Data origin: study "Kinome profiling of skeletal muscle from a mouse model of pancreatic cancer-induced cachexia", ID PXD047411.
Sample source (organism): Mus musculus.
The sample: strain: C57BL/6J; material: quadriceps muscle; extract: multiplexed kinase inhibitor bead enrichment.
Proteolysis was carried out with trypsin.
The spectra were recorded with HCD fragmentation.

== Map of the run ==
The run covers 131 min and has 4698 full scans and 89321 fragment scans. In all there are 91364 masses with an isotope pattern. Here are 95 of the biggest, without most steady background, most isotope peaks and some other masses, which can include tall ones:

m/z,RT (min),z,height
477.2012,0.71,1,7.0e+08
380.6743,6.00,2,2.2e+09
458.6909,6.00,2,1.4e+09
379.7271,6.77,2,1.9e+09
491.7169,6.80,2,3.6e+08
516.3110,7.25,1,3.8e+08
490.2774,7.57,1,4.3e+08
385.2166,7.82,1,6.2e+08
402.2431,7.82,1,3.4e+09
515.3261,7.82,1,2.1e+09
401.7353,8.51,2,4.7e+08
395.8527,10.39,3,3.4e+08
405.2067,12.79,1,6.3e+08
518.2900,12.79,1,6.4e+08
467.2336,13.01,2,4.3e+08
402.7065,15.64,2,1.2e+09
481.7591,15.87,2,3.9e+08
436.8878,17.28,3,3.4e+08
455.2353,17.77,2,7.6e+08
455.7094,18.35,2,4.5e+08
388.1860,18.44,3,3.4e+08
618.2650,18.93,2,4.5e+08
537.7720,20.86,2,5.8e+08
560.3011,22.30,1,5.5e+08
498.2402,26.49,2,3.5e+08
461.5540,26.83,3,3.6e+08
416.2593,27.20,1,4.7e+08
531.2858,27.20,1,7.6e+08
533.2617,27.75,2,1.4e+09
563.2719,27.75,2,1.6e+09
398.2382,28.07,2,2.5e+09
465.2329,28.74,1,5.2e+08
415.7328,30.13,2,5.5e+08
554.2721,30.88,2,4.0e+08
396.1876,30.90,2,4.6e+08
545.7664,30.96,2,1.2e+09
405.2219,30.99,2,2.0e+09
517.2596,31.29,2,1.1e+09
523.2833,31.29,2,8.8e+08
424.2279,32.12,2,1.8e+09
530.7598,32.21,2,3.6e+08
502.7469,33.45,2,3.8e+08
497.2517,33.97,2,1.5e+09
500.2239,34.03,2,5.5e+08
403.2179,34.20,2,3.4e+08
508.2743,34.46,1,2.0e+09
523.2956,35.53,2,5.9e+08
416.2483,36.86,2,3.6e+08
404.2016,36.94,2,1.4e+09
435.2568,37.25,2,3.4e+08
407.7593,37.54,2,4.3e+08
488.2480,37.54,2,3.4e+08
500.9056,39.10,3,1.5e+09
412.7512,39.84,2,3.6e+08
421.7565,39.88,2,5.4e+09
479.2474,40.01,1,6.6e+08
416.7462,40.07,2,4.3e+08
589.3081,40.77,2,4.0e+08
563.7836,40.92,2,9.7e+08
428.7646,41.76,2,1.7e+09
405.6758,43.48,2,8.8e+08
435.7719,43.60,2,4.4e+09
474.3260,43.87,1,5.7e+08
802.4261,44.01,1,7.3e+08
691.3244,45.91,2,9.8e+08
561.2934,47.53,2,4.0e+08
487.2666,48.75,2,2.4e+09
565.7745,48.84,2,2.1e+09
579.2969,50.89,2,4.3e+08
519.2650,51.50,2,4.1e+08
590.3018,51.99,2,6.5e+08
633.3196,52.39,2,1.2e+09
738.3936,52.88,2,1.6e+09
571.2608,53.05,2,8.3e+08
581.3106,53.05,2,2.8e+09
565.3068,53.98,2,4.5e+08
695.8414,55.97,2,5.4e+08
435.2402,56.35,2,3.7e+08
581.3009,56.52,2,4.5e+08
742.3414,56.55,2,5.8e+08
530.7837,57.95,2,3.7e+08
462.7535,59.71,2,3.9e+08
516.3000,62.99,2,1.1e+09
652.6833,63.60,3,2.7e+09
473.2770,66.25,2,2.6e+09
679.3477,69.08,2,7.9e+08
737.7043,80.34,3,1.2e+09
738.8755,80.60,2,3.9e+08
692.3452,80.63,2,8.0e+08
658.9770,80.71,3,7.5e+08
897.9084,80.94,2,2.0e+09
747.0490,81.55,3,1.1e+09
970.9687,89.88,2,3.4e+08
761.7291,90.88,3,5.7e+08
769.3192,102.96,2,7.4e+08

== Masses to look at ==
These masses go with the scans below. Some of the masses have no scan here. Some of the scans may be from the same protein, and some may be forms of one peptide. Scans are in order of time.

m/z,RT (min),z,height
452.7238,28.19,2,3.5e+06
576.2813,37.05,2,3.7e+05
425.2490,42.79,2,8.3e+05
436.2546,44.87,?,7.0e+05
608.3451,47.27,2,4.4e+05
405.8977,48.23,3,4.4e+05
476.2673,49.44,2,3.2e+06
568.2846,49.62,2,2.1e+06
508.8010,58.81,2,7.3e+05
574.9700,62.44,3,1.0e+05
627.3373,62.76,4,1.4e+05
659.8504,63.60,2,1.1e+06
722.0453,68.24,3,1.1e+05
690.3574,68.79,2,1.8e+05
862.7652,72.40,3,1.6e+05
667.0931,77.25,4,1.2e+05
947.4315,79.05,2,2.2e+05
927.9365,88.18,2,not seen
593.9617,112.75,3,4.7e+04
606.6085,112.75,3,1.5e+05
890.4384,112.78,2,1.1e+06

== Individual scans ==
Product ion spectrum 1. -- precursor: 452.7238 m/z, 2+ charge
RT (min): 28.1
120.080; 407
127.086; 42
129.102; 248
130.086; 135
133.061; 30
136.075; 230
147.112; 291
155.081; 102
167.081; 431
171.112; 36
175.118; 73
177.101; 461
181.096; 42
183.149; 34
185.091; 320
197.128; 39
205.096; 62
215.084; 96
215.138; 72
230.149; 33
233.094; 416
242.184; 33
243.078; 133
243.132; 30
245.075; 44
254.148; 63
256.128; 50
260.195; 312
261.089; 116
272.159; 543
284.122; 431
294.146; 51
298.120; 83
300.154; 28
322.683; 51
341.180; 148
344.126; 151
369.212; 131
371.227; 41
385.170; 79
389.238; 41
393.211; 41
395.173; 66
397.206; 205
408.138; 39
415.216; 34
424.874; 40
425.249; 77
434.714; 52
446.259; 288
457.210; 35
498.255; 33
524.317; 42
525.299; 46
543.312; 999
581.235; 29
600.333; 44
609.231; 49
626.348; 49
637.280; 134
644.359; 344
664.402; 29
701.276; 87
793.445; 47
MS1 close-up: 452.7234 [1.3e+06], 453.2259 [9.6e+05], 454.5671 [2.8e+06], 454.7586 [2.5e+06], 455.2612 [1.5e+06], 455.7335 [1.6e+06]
Matches:
  EMTPGEIK	0.99
From: Phosphorylase b kinase regulatory subunit alpha, skeletal muscle isoform (Phka1, P18826)
Interpreted peaks: int. PG-CO = 127.086 | y1-H2O = 129.102 | y1-NH3 = 130.086 | y1 = 147.112 | int. PG = 155.081 | int. EI-CO = 215.138 | a2 = 233.094 | y2-H2O = 242.184 | b2-H2O = 243.078 | int. EI = 243.132 | int. TPG = 256.128 | y2 = 260.195 | b2 = 261.089 | y5^2 = 272.159 | int. PGE = 284.122 | int. GEI = 300.154 | y6^2 = 322.683 | b3-H2O = 344.126 | y3-H2O = 371.227 | int. TPGE = 385.170 | y3 = 389.238 | int. PGEI = 397.206 | y4 = 446.259 | y5-H2O = 525.299 | y5 = 543.312 | y6-H2O = 626.348 | y6 = 644.359

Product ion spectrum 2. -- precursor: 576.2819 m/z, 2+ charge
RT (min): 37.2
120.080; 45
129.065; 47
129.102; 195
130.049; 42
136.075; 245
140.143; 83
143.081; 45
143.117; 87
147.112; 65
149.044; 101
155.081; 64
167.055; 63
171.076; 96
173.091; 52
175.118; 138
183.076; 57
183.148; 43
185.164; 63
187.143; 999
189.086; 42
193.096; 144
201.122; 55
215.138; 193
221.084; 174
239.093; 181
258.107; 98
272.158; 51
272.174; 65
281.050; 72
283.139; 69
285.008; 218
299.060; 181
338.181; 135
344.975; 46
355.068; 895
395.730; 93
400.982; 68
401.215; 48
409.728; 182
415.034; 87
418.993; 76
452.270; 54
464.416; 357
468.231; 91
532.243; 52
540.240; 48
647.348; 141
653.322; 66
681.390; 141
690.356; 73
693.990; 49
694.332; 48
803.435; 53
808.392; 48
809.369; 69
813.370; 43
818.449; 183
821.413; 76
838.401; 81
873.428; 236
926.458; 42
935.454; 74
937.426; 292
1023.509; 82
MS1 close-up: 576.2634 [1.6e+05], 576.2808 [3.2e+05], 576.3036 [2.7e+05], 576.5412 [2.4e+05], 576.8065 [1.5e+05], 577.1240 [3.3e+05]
Matches:
  TLGADDTM[Oxidation]LAK	0.99
From: Phosphorylase b kinase regulatory subunit alpha, skeletal muscle isoform (Phka1, P18826)
Interpreted peaks: y1-H2O = 129.102 | y1 = 147.112 | a2 = 187.143 | y2-NH3 = 201.122 | b2 = 215.138 | b3 = 272.158 | y7 = 809.369 | y9-CH4SO = 873.428 | y9 = 937.426

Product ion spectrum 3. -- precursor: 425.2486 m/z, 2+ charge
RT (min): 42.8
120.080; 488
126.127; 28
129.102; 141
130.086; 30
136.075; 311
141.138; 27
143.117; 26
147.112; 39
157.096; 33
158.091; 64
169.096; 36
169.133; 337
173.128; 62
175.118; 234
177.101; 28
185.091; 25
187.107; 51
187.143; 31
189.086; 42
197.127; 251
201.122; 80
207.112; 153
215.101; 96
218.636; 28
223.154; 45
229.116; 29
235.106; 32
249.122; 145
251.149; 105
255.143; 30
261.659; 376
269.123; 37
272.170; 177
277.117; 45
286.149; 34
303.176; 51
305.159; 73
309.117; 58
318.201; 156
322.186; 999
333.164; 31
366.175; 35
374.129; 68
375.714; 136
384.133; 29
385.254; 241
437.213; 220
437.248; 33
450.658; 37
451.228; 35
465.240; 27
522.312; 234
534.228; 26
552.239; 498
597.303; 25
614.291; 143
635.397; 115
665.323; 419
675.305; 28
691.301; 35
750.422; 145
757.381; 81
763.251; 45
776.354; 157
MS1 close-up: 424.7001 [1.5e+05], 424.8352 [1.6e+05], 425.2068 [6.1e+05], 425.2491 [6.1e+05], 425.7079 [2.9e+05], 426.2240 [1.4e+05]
Matches:
  VEVHLPR	0.99
From: Phosphorylase b kinase regulatory subunit alpha, skeletal muscle isoform (Phka1, P18826)
Interpreted peaks: y1-NH3 = 158.091 | y1 = 175.118 | a2 = 201.122 | b2 = 229.116 | y2-NH3 = 255.143 | y4^2 = 261.659 | y2 = 272.170 | int. EVH = 366.175 | y6^2 = 375.714 | y3 = 385.254 | a4 = 437.248 | b4 = 465.240 | y4 = 522.312 | y6 = 750.422

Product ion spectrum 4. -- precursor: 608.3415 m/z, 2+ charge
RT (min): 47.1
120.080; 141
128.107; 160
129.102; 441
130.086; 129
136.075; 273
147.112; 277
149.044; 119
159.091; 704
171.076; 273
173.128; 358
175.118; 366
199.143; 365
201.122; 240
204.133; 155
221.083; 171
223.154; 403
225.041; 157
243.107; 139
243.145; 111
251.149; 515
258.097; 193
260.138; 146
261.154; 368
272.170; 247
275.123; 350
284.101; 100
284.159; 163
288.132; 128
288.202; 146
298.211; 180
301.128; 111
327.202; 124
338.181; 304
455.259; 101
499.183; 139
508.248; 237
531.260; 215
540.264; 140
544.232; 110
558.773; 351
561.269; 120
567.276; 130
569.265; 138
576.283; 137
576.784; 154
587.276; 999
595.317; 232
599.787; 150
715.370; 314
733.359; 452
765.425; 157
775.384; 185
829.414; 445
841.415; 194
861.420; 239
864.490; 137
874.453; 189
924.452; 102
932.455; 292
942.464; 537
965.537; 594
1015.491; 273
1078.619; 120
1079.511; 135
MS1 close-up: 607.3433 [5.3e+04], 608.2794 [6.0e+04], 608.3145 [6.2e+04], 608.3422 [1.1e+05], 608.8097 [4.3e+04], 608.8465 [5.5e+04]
Matches:
  HLTVGLPPEPR	0.99
From: Phosphorylase b kinase regulatory subunit alpha, skeletal muscle isoform (Phka1, P18826)
Interpreted peaks: y1 = 175.118 | a2 = 223.154 | b2 = 251.149 | y2 = 272.170 | y5 = 595.317 | y7 = 765.425 | y8 = 864.490 | y9 = 965.537 | y10 = 1078.619

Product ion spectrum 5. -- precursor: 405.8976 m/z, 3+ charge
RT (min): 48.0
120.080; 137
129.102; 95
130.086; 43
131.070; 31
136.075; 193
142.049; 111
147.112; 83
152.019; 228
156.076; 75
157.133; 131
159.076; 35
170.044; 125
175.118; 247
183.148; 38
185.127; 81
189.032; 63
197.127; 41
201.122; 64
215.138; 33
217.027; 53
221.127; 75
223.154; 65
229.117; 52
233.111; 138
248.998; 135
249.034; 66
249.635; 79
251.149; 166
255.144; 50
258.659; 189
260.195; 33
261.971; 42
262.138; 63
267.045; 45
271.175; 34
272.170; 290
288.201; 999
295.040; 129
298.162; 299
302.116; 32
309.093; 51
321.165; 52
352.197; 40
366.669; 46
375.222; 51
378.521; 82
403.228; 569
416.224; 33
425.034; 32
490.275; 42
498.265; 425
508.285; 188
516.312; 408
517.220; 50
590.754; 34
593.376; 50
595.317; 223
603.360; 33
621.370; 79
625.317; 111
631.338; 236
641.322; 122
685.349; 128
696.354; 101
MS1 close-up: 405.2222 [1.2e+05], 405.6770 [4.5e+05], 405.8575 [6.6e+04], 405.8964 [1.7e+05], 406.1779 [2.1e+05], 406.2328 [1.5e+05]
The same neutral mass as scan 4, at another charge. Shared peaks include scan 4's b2, y1, y2 and y5.
Matches:
  HLTVGLPPEPR	0.99
From: Phosphorylase b kinase regulatory subunit alpha, skeletal muscle isoform (Phka1, P18826)
Interpreted peaks: y1 = 175.118 | a2 = 223.154 | y4^2 = 249.635 | b2 = 251.149 | y2-NH3 = 255.144 | y2 = 272.170 | y5^2 = 298.162 | b3 = 352.197 | b5-H2O = 490.275 | y4 = 498.265 | b5 = 508.285 | a6 = 593.376 | y5 = 595.317 | b6-H2O = 603.360 | b6 = 621.370

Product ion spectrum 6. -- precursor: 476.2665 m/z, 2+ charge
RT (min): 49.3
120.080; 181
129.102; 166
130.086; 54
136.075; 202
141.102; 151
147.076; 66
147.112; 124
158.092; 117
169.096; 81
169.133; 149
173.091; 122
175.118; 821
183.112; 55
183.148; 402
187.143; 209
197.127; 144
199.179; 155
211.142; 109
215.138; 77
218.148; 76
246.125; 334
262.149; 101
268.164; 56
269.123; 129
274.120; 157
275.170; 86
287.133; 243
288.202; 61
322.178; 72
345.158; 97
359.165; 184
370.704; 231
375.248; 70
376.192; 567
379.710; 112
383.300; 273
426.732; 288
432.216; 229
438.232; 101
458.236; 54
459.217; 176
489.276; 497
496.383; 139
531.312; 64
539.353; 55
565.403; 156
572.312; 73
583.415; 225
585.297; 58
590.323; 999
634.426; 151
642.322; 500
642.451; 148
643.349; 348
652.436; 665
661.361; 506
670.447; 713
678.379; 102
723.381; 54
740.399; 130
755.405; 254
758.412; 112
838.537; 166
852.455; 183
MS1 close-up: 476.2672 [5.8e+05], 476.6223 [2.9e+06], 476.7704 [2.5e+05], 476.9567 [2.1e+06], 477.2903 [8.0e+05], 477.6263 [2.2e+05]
Matches:
  VPIGFYQK	0.99
From: Phosphorylase b kinase regulatory subunit alpha, skeletal muscle isoform (Phka1, P18826)
Interpreted peaks: imm. F = 120.080 | y1-H2O = 129.102 | y1-NH3 = 130.086 | imm. Y = 136.075 | y1 = 147.112 | a2 = 169.133 | b2 = 197.127 | y2 = 275.170 | y7^2 = 426.732 | y3 = 438.232 | y4 = 585.297 | y5 = 642.322 | y6 = 755.405 | y7 = 852.455

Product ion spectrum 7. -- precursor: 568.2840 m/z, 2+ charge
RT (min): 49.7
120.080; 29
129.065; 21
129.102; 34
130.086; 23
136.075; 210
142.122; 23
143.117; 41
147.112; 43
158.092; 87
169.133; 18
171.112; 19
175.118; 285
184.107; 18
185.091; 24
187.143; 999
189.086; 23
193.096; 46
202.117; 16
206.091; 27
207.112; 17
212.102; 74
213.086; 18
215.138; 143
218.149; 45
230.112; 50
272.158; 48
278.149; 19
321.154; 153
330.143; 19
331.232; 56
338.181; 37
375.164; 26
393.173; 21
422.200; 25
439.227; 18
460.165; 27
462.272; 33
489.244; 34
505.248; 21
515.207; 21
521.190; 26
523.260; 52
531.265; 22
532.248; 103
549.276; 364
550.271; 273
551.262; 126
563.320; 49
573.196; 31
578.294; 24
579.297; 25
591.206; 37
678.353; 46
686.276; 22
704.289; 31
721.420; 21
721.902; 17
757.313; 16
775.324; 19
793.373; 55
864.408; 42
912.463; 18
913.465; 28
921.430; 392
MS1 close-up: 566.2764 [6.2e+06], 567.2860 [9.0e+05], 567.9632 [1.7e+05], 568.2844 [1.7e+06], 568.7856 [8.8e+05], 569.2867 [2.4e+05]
Relative to scan 2, this peptide measures about 16.00 Da lighter. Recurring here: that scan's b2, b3 and y1. Moved by the same mass: scan 2's y7 to 793.373, y9 to 921.430.
Matches:
  TLGADDTMLAK	0.99
From: Phosphorylase b kinase regulatory subunit alpha, skeletal muscle isoform (Phka1, P18826)
Interpreted peaks: int. GA = 129.065 | y1-H2O = 129.102 | y1-NH3 = 130.086 | int. LG-CO = 143.117 | y1 = 147.112 | int. LG = 171.112 | a2 = 187.143 | b2 = 215.138 | y2 = 218.149 | b3 = 272.158 | y3 = 331.232 | y4 = 462.272 | y5 = 563.320 | y6 = 678.353 | y7 = 793.373 | y8 = 864.408 | y9 = 921.430

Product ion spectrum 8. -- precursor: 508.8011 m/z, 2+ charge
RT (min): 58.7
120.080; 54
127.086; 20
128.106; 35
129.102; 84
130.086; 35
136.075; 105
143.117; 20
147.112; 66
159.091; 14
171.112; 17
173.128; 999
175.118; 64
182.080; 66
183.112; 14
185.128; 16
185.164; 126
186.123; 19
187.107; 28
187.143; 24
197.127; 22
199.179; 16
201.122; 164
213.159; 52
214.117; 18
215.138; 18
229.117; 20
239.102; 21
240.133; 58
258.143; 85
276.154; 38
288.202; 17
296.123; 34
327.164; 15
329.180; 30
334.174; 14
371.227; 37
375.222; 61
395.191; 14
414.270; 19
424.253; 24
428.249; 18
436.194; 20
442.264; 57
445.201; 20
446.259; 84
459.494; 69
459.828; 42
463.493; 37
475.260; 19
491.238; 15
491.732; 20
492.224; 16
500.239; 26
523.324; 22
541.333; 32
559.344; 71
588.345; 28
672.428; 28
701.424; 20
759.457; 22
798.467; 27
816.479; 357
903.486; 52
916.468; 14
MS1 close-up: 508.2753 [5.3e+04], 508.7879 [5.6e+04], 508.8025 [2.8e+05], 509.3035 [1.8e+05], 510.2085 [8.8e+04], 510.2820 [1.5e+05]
Matches:
  SIGSIIAVEK	0.99
From: Phosphorylase b kinase regulatory subunit alpha, skeletal muscle isoform (Phka1, P18826)
Interpreted peaks: y1-H2O = 129.102 | y1-NH3 = 130.086 | int. IG-CO = 143.117 | y1 = 147.112 | int. IG = 171.112 | a2 = 173.128 | b2-H2O = 183.112 | int. IA = 185.128 | b2 = 201.122 | int. VE = 229.117 | b3-H2O = 240.133 | b3 = 258.143 | y2 = 276.154 | b4-H2O = 327.164 | y7-H2O^2 = 371.227 | y3 = 375.222 | y4-H2O = 428.249 | y4 = 446.259 | y5-H2O = 541.333 | y5 = 559.344 | y6 = 672.428 | y7 = 759.457 | y8-H2O = 798.467 | y8 = 816.479

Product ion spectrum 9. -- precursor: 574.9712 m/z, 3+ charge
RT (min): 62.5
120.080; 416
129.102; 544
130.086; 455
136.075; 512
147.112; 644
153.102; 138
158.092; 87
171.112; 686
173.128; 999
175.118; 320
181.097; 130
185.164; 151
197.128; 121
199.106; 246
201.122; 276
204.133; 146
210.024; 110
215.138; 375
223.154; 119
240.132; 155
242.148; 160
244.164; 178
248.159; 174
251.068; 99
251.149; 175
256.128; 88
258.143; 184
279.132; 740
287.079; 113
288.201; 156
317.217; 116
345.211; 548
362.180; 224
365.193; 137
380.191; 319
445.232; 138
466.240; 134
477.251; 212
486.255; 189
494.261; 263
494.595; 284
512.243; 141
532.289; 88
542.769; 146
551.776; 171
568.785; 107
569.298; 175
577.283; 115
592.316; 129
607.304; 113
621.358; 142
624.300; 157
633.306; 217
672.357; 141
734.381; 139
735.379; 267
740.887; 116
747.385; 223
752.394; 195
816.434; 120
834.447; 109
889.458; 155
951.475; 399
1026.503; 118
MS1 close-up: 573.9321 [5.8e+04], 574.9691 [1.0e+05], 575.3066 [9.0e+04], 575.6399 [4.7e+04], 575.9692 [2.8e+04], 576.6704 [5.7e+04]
Matches:
  ELHIQNVHMYLPTK	0.99
From: Phosphorylase b kinase regulatory subunit alpha, skeletal muscle isoform (Phka1, P18826)
Interpreted peaks: y1-H2O = 129.102 | y1-NH3 = 130.086 | imm. Y = 136.075 | y1 = 147.112 | int. PT-CO = 171.112 | int. PT-H2O = 181.097 | int. PT = 199.106 | a2 = 215.138 | int. LH-CO = 223.154 | int. IQ = 242.148 | y2 = 248.159 | int. LH = 251.149 | y3 = 345.211 | b3-H2O = 362.180 | b3 = 380.191 | y7^2 = 445.232 | b8-H2O^2 = 477.251 | b8^2 = 486.255 | y12^3 = 494.261 | y12^3 iso1 = 494.595 | b9-H2O^2 = 542.769 | b9^2 = 551.776 | prec-NH3^3 = 569.298 | y10-NH3^2 = 607.304 | y5 = 621.358 | b10-H2O^2 = 624.300 | b10^2 = 633.306 | y11^2 = 672.357 | y6-H2O = 734.381 | b6 = 735.379 | y12^2 = 740.887 | y6 = 752.394 | b7-H2O = 816.434 | b7 = 834.447 | y7 = 889.458

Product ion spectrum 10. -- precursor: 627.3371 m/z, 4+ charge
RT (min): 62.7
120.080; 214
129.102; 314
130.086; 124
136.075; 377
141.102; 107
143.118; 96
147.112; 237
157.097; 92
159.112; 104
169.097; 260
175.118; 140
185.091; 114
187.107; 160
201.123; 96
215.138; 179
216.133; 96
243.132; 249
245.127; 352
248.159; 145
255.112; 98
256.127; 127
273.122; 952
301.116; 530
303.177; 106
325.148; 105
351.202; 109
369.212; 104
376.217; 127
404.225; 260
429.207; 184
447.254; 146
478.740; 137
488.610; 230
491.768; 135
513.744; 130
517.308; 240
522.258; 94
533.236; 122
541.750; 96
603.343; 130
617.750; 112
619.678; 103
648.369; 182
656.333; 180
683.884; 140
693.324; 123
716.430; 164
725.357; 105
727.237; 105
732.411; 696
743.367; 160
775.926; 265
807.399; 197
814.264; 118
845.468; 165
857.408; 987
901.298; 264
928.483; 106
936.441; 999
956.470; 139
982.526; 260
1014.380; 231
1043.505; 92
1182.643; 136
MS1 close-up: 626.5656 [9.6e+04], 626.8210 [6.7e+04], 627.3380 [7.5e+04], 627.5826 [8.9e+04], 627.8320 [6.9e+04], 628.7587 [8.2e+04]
Matches:
  SVRPTDSNVSPAISIHEIGAVGATK	0.98
From: Phosphorylase b kinase regulatory subunit alpha, skeletal muscle isoform (Phka1, P18826)
Interpreted peaks: y1-H2O = 129.102 | y1-NH3 = 130.086 | y1 = 147.112 | int. VG = 157.097 | a2 = 159.112 | b2-H2O = 169.097 | int. SP = 185.091 | b2 = 187.107 | int. IS = 201.123 | int. EI-CO = 215.138 | int. EI = 243.132 | y2 = 248.159 | int. SPA = 256.127 | int. SPAI = 369.212 | y4 = 376.217 | b8^2 = 429.207 | b9^2 = 478.740 | y15^3 = 488.610 | y10^2 = 491.768 | b10-NH3^2 = 513.744 | b10^2 = 522.258 | y7 = 603.343 | y13^2 = 648.369 | b6 = 656.333 | y14^2 = 683.884 | y8 = 716.430 | b7-H2O = 725.357 | y15^2 = 732.411 | b7 = 743.367 | y16^2 = 775.926 | y9 = 845.468 | b8 = 857.408 | a9 = 928.483 | b9 = 956.470 | y10 = 982.526 | b10 = 1043.505 | y12 = 1182.643

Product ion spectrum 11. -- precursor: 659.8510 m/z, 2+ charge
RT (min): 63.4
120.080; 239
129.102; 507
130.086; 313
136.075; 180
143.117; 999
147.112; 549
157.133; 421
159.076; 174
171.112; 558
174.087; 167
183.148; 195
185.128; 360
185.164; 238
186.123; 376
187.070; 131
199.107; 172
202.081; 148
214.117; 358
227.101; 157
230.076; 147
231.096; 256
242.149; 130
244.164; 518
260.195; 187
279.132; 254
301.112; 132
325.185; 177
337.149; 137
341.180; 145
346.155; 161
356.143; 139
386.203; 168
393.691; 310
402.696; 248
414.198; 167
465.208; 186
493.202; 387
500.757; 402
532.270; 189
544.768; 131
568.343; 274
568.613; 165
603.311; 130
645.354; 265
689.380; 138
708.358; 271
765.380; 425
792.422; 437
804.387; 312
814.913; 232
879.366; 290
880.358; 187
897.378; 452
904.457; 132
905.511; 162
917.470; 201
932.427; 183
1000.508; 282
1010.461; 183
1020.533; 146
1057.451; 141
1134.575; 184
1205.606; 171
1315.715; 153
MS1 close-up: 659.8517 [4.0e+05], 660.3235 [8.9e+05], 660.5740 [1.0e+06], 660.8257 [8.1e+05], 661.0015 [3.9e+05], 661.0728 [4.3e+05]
Matches:
  IANDLFLQEQK	0.99
From: Phosphorylase b kinase regulatory subunit alpha, skeletal muscle isoform (Phka1, P18826)
Interpreted peaks: imm. F = 120.080 | y1-H2O = 129.102 | y1-NH3 = 130.086 | y1 = 147.112 | a2 = 157.133 | b2 = 185.128 | int. AND = 301.112 | y3-H2O = 386.203 | b4 = 414.198 | y4 = 532.270 | y10^2 = 603.311 | y5 = 645.354 | y6 = 792.422 | y7 = 905.511 | y8 = 1020.533 | y9 = 1134.575 | y10 = 1205.606

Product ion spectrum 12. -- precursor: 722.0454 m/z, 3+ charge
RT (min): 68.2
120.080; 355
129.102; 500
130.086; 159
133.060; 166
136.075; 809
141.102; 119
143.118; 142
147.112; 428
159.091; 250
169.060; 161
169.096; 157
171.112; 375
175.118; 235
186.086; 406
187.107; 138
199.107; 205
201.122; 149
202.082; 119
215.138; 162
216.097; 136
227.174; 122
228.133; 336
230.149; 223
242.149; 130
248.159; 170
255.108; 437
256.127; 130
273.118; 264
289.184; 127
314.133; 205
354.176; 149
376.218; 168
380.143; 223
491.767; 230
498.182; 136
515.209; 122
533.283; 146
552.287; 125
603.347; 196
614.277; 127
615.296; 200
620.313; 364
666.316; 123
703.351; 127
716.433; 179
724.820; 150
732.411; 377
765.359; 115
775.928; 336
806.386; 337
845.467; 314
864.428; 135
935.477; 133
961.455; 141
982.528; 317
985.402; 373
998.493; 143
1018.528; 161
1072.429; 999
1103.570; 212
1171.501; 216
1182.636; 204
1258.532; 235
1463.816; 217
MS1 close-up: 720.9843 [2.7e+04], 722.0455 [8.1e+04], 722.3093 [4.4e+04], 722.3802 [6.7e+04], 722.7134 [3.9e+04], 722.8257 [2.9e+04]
Against scan 10, the neutral mass is about 342.20 Da lighter. The peaks in common include scan 10's y7, y8, y9, y10, y10^2, y12, y15^2 and y16^2. Shifted by that mass: that scan's b6 to 314.133 (b3 here), b8 to 515.209 (b5 here), b9 to 614.277 (b6 here).
Matches:
  PTDSNVSPAISIHEIGAVGATK	0.99
From: Phosphorylase b kinase regulatory subunit alpha, skeletal muscle isoform (Phka1, P18826)
Interpreted peaks: y1-H2O = 129.102 | y1-NH3 = 130.086 | y1 = 147.112 | a2 = 171.112 | b2 = 199.107 | int. GAV = 228.133 | y2-H2O = 230.149 | int. IGA = 242.149 | y2 = 248.159 | int. SPA = 256.127 | b3 = 314.133 | y4 = 376.218 | y10^2 = 491.767 | b5-NH3 = 498.182 | b5 = 515.209 | y7 = 603.347 | b6 = 614.277 | y8 = 716.433 | y15^2 = 732.411 | y16^2 = 775.928 | y9 = 845.467 | y10 = 982.528 | y12 = 1182.636 | y15 = 1463.816

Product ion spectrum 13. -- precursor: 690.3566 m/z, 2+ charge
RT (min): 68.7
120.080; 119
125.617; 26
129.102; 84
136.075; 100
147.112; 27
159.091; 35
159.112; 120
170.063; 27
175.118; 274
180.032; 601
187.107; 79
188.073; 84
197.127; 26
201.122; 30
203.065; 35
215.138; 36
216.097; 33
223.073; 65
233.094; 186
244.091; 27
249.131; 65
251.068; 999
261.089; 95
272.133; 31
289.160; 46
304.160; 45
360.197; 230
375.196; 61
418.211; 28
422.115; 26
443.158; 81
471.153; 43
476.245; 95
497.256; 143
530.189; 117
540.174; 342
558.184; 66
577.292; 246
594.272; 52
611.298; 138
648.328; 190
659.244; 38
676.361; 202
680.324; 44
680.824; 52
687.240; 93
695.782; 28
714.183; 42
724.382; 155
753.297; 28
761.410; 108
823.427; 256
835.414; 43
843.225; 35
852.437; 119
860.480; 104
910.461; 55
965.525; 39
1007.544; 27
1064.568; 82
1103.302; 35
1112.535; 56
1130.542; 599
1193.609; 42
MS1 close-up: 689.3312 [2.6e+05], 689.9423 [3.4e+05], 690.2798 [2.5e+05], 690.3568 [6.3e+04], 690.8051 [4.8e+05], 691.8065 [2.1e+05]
Matches:
  SVEGFVLPSSTTR	0.99
From: Phosphorylase b kinase regulatory subunit alpha, skeletal muscle isoform (Phka1, P18826)
Interpreted peaks: imm. F = 120.080 | a2 = 159.112 | y1 = 175.118 | b2 = 187.107 | y6 = 648.328 | y7 = 761.410 | y8 = 860.480 | y9 = 1007.544 | y10 = 1064.568 | y11 = 1193.609

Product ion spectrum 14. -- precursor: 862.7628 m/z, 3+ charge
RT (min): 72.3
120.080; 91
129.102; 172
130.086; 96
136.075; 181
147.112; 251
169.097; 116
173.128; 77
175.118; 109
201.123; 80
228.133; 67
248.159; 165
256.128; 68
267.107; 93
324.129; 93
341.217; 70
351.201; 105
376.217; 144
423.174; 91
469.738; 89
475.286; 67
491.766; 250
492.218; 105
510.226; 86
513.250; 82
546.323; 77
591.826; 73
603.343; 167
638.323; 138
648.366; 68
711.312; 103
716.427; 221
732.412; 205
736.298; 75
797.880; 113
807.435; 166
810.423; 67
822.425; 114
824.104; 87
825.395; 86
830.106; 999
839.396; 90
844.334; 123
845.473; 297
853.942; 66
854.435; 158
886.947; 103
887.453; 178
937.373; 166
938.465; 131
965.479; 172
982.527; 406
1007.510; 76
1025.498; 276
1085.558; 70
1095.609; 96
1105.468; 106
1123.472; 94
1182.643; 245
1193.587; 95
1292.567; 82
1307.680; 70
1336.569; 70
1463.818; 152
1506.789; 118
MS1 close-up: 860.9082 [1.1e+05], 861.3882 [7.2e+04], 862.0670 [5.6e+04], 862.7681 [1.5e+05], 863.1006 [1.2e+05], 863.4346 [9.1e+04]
Against scan 10, this peptide measures about 79.95 Da heavier. Recurring here: that scan's y7, y8, y9, y10, y10^2, y12, y13^2 and y15^2. Shifted by that mass: that scan's b6 to 736.298, b8 to 937.373, b10 to 1123.472.
Matches:
  S[Phospho]VRPTDSNVSPAISIHEIGAVGATK	0.85
From: Phosphorylase b kinase regulatory subunit alpha, skeletal muscle isoform (Phka1, P18826)
Interpreted peaks: y1-H2O = 129.102 | y1-NH3 = 130.086 | y1 = 147.112 | b2-H3PO4 = 169.097 | int. IS-CO = 173.128 | int. IS = 201.123 | int. GAV = 228.133 | y2 = 248.159 | int. SPA = 256.128 | int. HE = 267.107 | int. IGAV = 341.217 | y4 = 376.217 | b3 = 423.174 | b9-H3PO4^2 = 469.738 | y5 = 475.286 | y10^2 = 491.766 | b10-H3PO4^2 = 513.250 | y6 = 546.323 | y12^2 = 591.826 | y7 = 603.343 | b6-H3PO4 = 638.323 | y13^2 = 648.366 | y8 = 716.427 | y15^2 = 732.412 | b6 = 736.298 | b16-H3PO4^2 = 822.425 | prec-H3PO4^3 = 830.106 | b8-H3PO4 = 839.396 | y9 = 845.473 | b17-H3PO4^2 = 886.947 | b17-H3PO4^2 iso1 = 887.453 | b8 = 937.373 | b9-H3PO4 = 938.465 | y10 = 982.527 | b20-H3PO4^2 = 1007.510 | b10-H3PO4 = 1025.498 | b22-H3PO4^2 = 1085.558 | y11 = 1095.609 | b10-H2O = 1105.468 | b10 = 1123.472 | y12 = 1182.643 | b12-H3PO4 = 1193.587 | y15 = 1463.818 | b15-H3PO4 = 1506.789

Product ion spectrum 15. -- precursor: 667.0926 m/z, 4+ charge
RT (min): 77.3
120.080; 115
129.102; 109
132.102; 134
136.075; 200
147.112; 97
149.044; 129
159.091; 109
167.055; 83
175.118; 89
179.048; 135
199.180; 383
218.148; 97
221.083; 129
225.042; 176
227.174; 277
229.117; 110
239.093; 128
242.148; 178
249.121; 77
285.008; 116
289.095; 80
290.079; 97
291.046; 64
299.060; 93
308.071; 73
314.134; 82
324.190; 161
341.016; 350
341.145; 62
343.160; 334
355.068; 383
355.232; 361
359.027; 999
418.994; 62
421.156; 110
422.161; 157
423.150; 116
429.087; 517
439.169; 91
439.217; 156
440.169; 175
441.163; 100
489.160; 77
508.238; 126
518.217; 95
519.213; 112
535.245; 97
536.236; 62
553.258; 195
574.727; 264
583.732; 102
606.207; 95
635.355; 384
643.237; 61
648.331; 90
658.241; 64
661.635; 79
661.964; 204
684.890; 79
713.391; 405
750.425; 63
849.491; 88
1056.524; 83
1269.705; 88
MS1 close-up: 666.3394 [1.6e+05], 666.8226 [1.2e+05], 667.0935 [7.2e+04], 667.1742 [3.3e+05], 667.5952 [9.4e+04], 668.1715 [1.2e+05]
Matches:
  LLDSPESPQDSQVPSVHVEVHLPR	0.90
From: Phosphorylase b kinase regulatory subunit alpha, skeletal muscle isoform (Phka1, P18826)
Interpreted peaks: y1 = 175.118 | a2 = 199.180 | b2 = 227.174 | b3-H2O = 324.190 | y11^2 = 635.355 | y12^2 = 684.890 | y6 = 750.425 | y7 = 849.491 | y11 = 1269.705

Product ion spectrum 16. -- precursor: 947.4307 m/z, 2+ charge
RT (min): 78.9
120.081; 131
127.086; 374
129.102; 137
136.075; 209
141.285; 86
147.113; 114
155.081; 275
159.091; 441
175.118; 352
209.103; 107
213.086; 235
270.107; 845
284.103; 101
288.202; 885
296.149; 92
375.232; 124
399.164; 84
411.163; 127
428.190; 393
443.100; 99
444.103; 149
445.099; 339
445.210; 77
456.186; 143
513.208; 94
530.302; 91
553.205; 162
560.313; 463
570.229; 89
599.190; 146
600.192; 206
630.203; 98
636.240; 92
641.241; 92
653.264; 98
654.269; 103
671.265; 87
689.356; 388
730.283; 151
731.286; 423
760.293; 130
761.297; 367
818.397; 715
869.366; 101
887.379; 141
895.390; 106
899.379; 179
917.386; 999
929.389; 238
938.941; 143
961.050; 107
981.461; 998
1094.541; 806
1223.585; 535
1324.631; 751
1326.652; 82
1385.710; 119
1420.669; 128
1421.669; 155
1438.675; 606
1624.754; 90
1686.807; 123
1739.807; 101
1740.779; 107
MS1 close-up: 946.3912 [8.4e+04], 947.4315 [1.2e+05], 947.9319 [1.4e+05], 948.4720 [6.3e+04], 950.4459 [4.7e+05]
Matches:
  GPDWNTELYEEGGATVR	0.99
From: Phosphorylase b kinase regulatory subunit alpha, skeletal muscle isoform (Phka1, P18826)
Interpreted peaks: a2 = 127.086 | imm. Y = 136.075 | b2 = 155.081 | imm. W = 159.091 | y1 = 175.118 | int. PD = 213.086 | b3 = 270.107 | y3 = 375.232 | int. PDW = 399.164 | a4 = 428.190 | b4 = 456.186 | int. PDWN = 513.208 | b5-NH3 = 553.205 | y6 = 560.313 | b5 = 570.229 | b6-H2O = 653.264 | y7 = 689.356 | y8 = 818.397 | b8-H2O = 895.390 | y9 = 981.461 | y10 = 1094.541 | y11 = 1223.585 | y12 = 1324.631 | y13-H2O = 1420.669 | y13-H2O iso1 = 1421.669 | y13 = 1438.675 | y14 = 1624.754

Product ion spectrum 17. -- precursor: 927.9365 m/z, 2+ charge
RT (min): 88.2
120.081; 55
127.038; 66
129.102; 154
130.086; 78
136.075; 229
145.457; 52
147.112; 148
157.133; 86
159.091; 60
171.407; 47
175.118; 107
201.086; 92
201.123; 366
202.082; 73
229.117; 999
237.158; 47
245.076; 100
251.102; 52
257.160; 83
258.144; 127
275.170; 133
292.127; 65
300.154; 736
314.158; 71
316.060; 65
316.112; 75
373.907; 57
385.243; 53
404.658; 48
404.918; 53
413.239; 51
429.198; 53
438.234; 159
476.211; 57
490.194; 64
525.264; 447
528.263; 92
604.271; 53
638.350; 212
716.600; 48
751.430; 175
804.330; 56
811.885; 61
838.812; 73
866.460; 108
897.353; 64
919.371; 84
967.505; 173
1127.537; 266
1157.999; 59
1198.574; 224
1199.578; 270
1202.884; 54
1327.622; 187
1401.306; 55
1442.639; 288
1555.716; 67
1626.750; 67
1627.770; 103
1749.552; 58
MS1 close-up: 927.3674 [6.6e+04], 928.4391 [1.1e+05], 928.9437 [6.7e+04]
Matches:
  VEALDEAC[Carbamidomethyl]TDLLSYQK	0.99
From: Phosphorylase b kinase regulatory subunit alpha, skeletal muscle isoform (Phka1, P18826)
Interpreted peaks: y1-H2O = 129.102 | y1-NH3 = 130.086 | imm. Y = 136.075 | y1 = 147.112 | int. EA = 201.086 | a2 = 201.123 | b2 = 229.117 | int. DE = 245.076 | int. SY = 251.102 | y2-H2O = 257.160 | y2-NH3 = 258.144 | y2 = 275.170 | int. YQ = 292.127 | b3 = 300.154 | int. DEA = 316.112 | a4 = 385.243 | b4 = 413.239 | int. EALD = 429.198 | y3 = 438.234 | int. C[Carbamidomethyl]TDL = 490.194 | y4 = 525.264 | b5 = 528.263 | y5 = 638.350 | y6 = 751.430 | y7 = 866.460 | y8 = 967.505 | y9 = 1127.537 | y10 = 1198.574 | y10 iso1 = 1199.578 | y11 = 1327.622 | y12 = 1442.639 | y13 = 1555.716 | y14 = 1626.750

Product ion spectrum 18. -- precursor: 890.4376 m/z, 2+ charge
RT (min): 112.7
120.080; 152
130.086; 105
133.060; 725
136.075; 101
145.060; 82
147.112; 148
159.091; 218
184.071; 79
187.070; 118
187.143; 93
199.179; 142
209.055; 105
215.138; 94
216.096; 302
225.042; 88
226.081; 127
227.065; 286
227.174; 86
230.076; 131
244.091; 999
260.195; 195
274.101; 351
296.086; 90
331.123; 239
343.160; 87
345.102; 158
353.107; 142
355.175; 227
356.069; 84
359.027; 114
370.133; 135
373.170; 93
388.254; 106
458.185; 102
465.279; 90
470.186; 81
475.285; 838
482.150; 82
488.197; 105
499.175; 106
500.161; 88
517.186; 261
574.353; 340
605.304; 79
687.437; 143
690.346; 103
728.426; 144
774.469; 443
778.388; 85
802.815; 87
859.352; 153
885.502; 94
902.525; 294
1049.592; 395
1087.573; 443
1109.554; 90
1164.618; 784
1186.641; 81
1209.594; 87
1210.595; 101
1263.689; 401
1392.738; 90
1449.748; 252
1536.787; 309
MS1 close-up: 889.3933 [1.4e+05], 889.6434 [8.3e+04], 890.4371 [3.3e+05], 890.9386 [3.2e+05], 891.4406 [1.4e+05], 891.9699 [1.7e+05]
Matches:
  DQSGEVDFQSLVSQLK	0.99
From: Phosphorylase b kinase regulatory subunit alpha, skeletal muscle isoform (Phka1, P18826)
Interpreted peaks: imm. F = 120.080 | y1-NH3 = 130.086 | int. SG = 145.060 | y1 = 147.112 | int. GE = 187.070 | a2 = 216.096 | b2-H2O = 226.081 | b2-NH3 = 227.065 | b2 = 244.091 | y2 = 260.195 | int. SGE = 274.101 | b3 = 331.123 | b4-H2O = 370.133 | int. SGEV = 373.170 | y3 = 388.254 | y4 = 475.285 | b5-H2O = 499.175 | b5-NH3 = 500.161 | b5 = 517.186 | y5 = 574.353 | y6 = 687.437 | y7 = 774.469 | y8-NH3 = 885.502 | y8 = 902.525 | y9 = 1049.592 | y10 = 1164.618 | y11 = 1263.689 | y12 = 1392.738 | y13 = 1449.748 | y14 = 1536.787

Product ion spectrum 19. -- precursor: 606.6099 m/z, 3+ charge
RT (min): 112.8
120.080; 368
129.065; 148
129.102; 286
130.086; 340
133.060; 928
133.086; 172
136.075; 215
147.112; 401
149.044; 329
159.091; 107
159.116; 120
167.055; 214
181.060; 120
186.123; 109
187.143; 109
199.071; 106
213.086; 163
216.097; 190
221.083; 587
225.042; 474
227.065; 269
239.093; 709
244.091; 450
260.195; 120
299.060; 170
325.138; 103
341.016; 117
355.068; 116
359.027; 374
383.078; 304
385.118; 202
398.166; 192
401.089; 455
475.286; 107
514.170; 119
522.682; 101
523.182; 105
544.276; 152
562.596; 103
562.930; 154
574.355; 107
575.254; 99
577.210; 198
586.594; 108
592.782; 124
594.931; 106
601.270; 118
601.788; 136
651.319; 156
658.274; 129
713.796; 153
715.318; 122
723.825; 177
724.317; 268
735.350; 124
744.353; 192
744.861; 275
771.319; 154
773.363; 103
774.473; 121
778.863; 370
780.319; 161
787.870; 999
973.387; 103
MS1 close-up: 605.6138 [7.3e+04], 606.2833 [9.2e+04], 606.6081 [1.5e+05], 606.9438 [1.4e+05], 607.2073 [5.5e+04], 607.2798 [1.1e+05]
Relative to scan 18, the neutral mass is about 37.95 Da heavier. The peaks in common include that scan's b2, y1, y2, y4, y5 and y7.
Matches:
  DQSGEVDFQSLVSQLK with a calcium ion in place of two protons (+37.947 Da) (unlocalised)	0.90
From: Phosphorylase b kinase regulatory subunit alpha, skeletal muscle isoform (Phka1, P18826)
Interpreted peaks: imm. F = 120.080 | y1-H2O = 129.102 | y1-NH3 = 130.086 | y1 = 147.112 | a2 = 216.097 | b2-NH3 = 227.065 | b2 = 244.091 | y2 = 260.195 | y4 = 475.286 | y5 = 574.355 | y10-H2O^2 = 592.782 | y10^2 = 601.788 | y11^2 = 651.319 | y13-H2O^2 = 735.350 | y13^2 = 744.353 | y7 = 774.473 | y14-H2O^2 = 778.863 | y14^2 = 787.870

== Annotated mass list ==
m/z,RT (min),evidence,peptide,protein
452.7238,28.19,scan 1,EMTPGEIK,Phka1
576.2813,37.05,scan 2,TLGADDTM[Oxidation]LAK,Phka1
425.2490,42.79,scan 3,VEVHLPR,Phka1
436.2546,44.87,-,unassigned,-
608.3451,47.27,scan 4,HLTVGLPPEPR,Phka1
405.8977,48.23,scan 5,HLTVGLPPEPR,Phka1
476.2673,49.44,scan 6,VPIGFYQK,Phka1
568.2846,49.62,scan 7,TLGADDTMLAK,Phka1
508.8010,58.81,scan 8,SIGSIIAVEK,Phka1
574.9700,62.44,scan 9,ELHIQNVHMYLPTK,Phka1
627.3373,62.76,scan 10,SVRPTDSNVSPAISIHEIGAVGATK,Phka1
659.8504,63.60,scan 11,IANDLFLQEQK,Phka1
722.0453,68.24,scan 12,PTDSNVSPAISIHEIGAVGATK,Phka1
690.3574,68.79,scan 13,SVEGFVLPSSTTR,Phka1
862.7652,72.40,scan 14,S[Phospho]VRPTDSNVSPAISIHEIGAVGATK,Phka1
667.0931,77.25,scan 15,LLDSPESPQDSQVPSVHVEVHLPR,Phka1
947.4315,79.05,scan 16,GPDWNTELYEEGGATVR,Phka1
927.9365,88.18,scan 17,VEALDEAC[Carbamidomethyl]TDLLSYQK,Phka1
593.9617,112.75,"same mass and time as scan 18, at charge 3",DQSGEVDFQSLVSQLK,Phka1
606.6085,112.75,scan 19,DQSGEVDFQSLVSQLK + a calcium ion in place of two protons (+37.947 Da) (site open),Phka1
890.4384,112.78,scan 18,DQSGEVDFQSLVSQLK,Phka1

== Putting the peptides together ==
- Scans 1, 2, 3, 4, 5, 6, 7, 8, 9, 10, 11, 12, 13, 14, 15, 16, 17, 18 and 19: 15 peptides of Phosphorylase b kinase regulatory subunit alpha, skeletal muscle isoform (Phka1, P18826). These scans cover residues 709-722, 733-772, 792-808, 838-864, 973-997, 1085-1092, 1104-1124, 1162-1171 and 1175-1196 of its 1241 residues.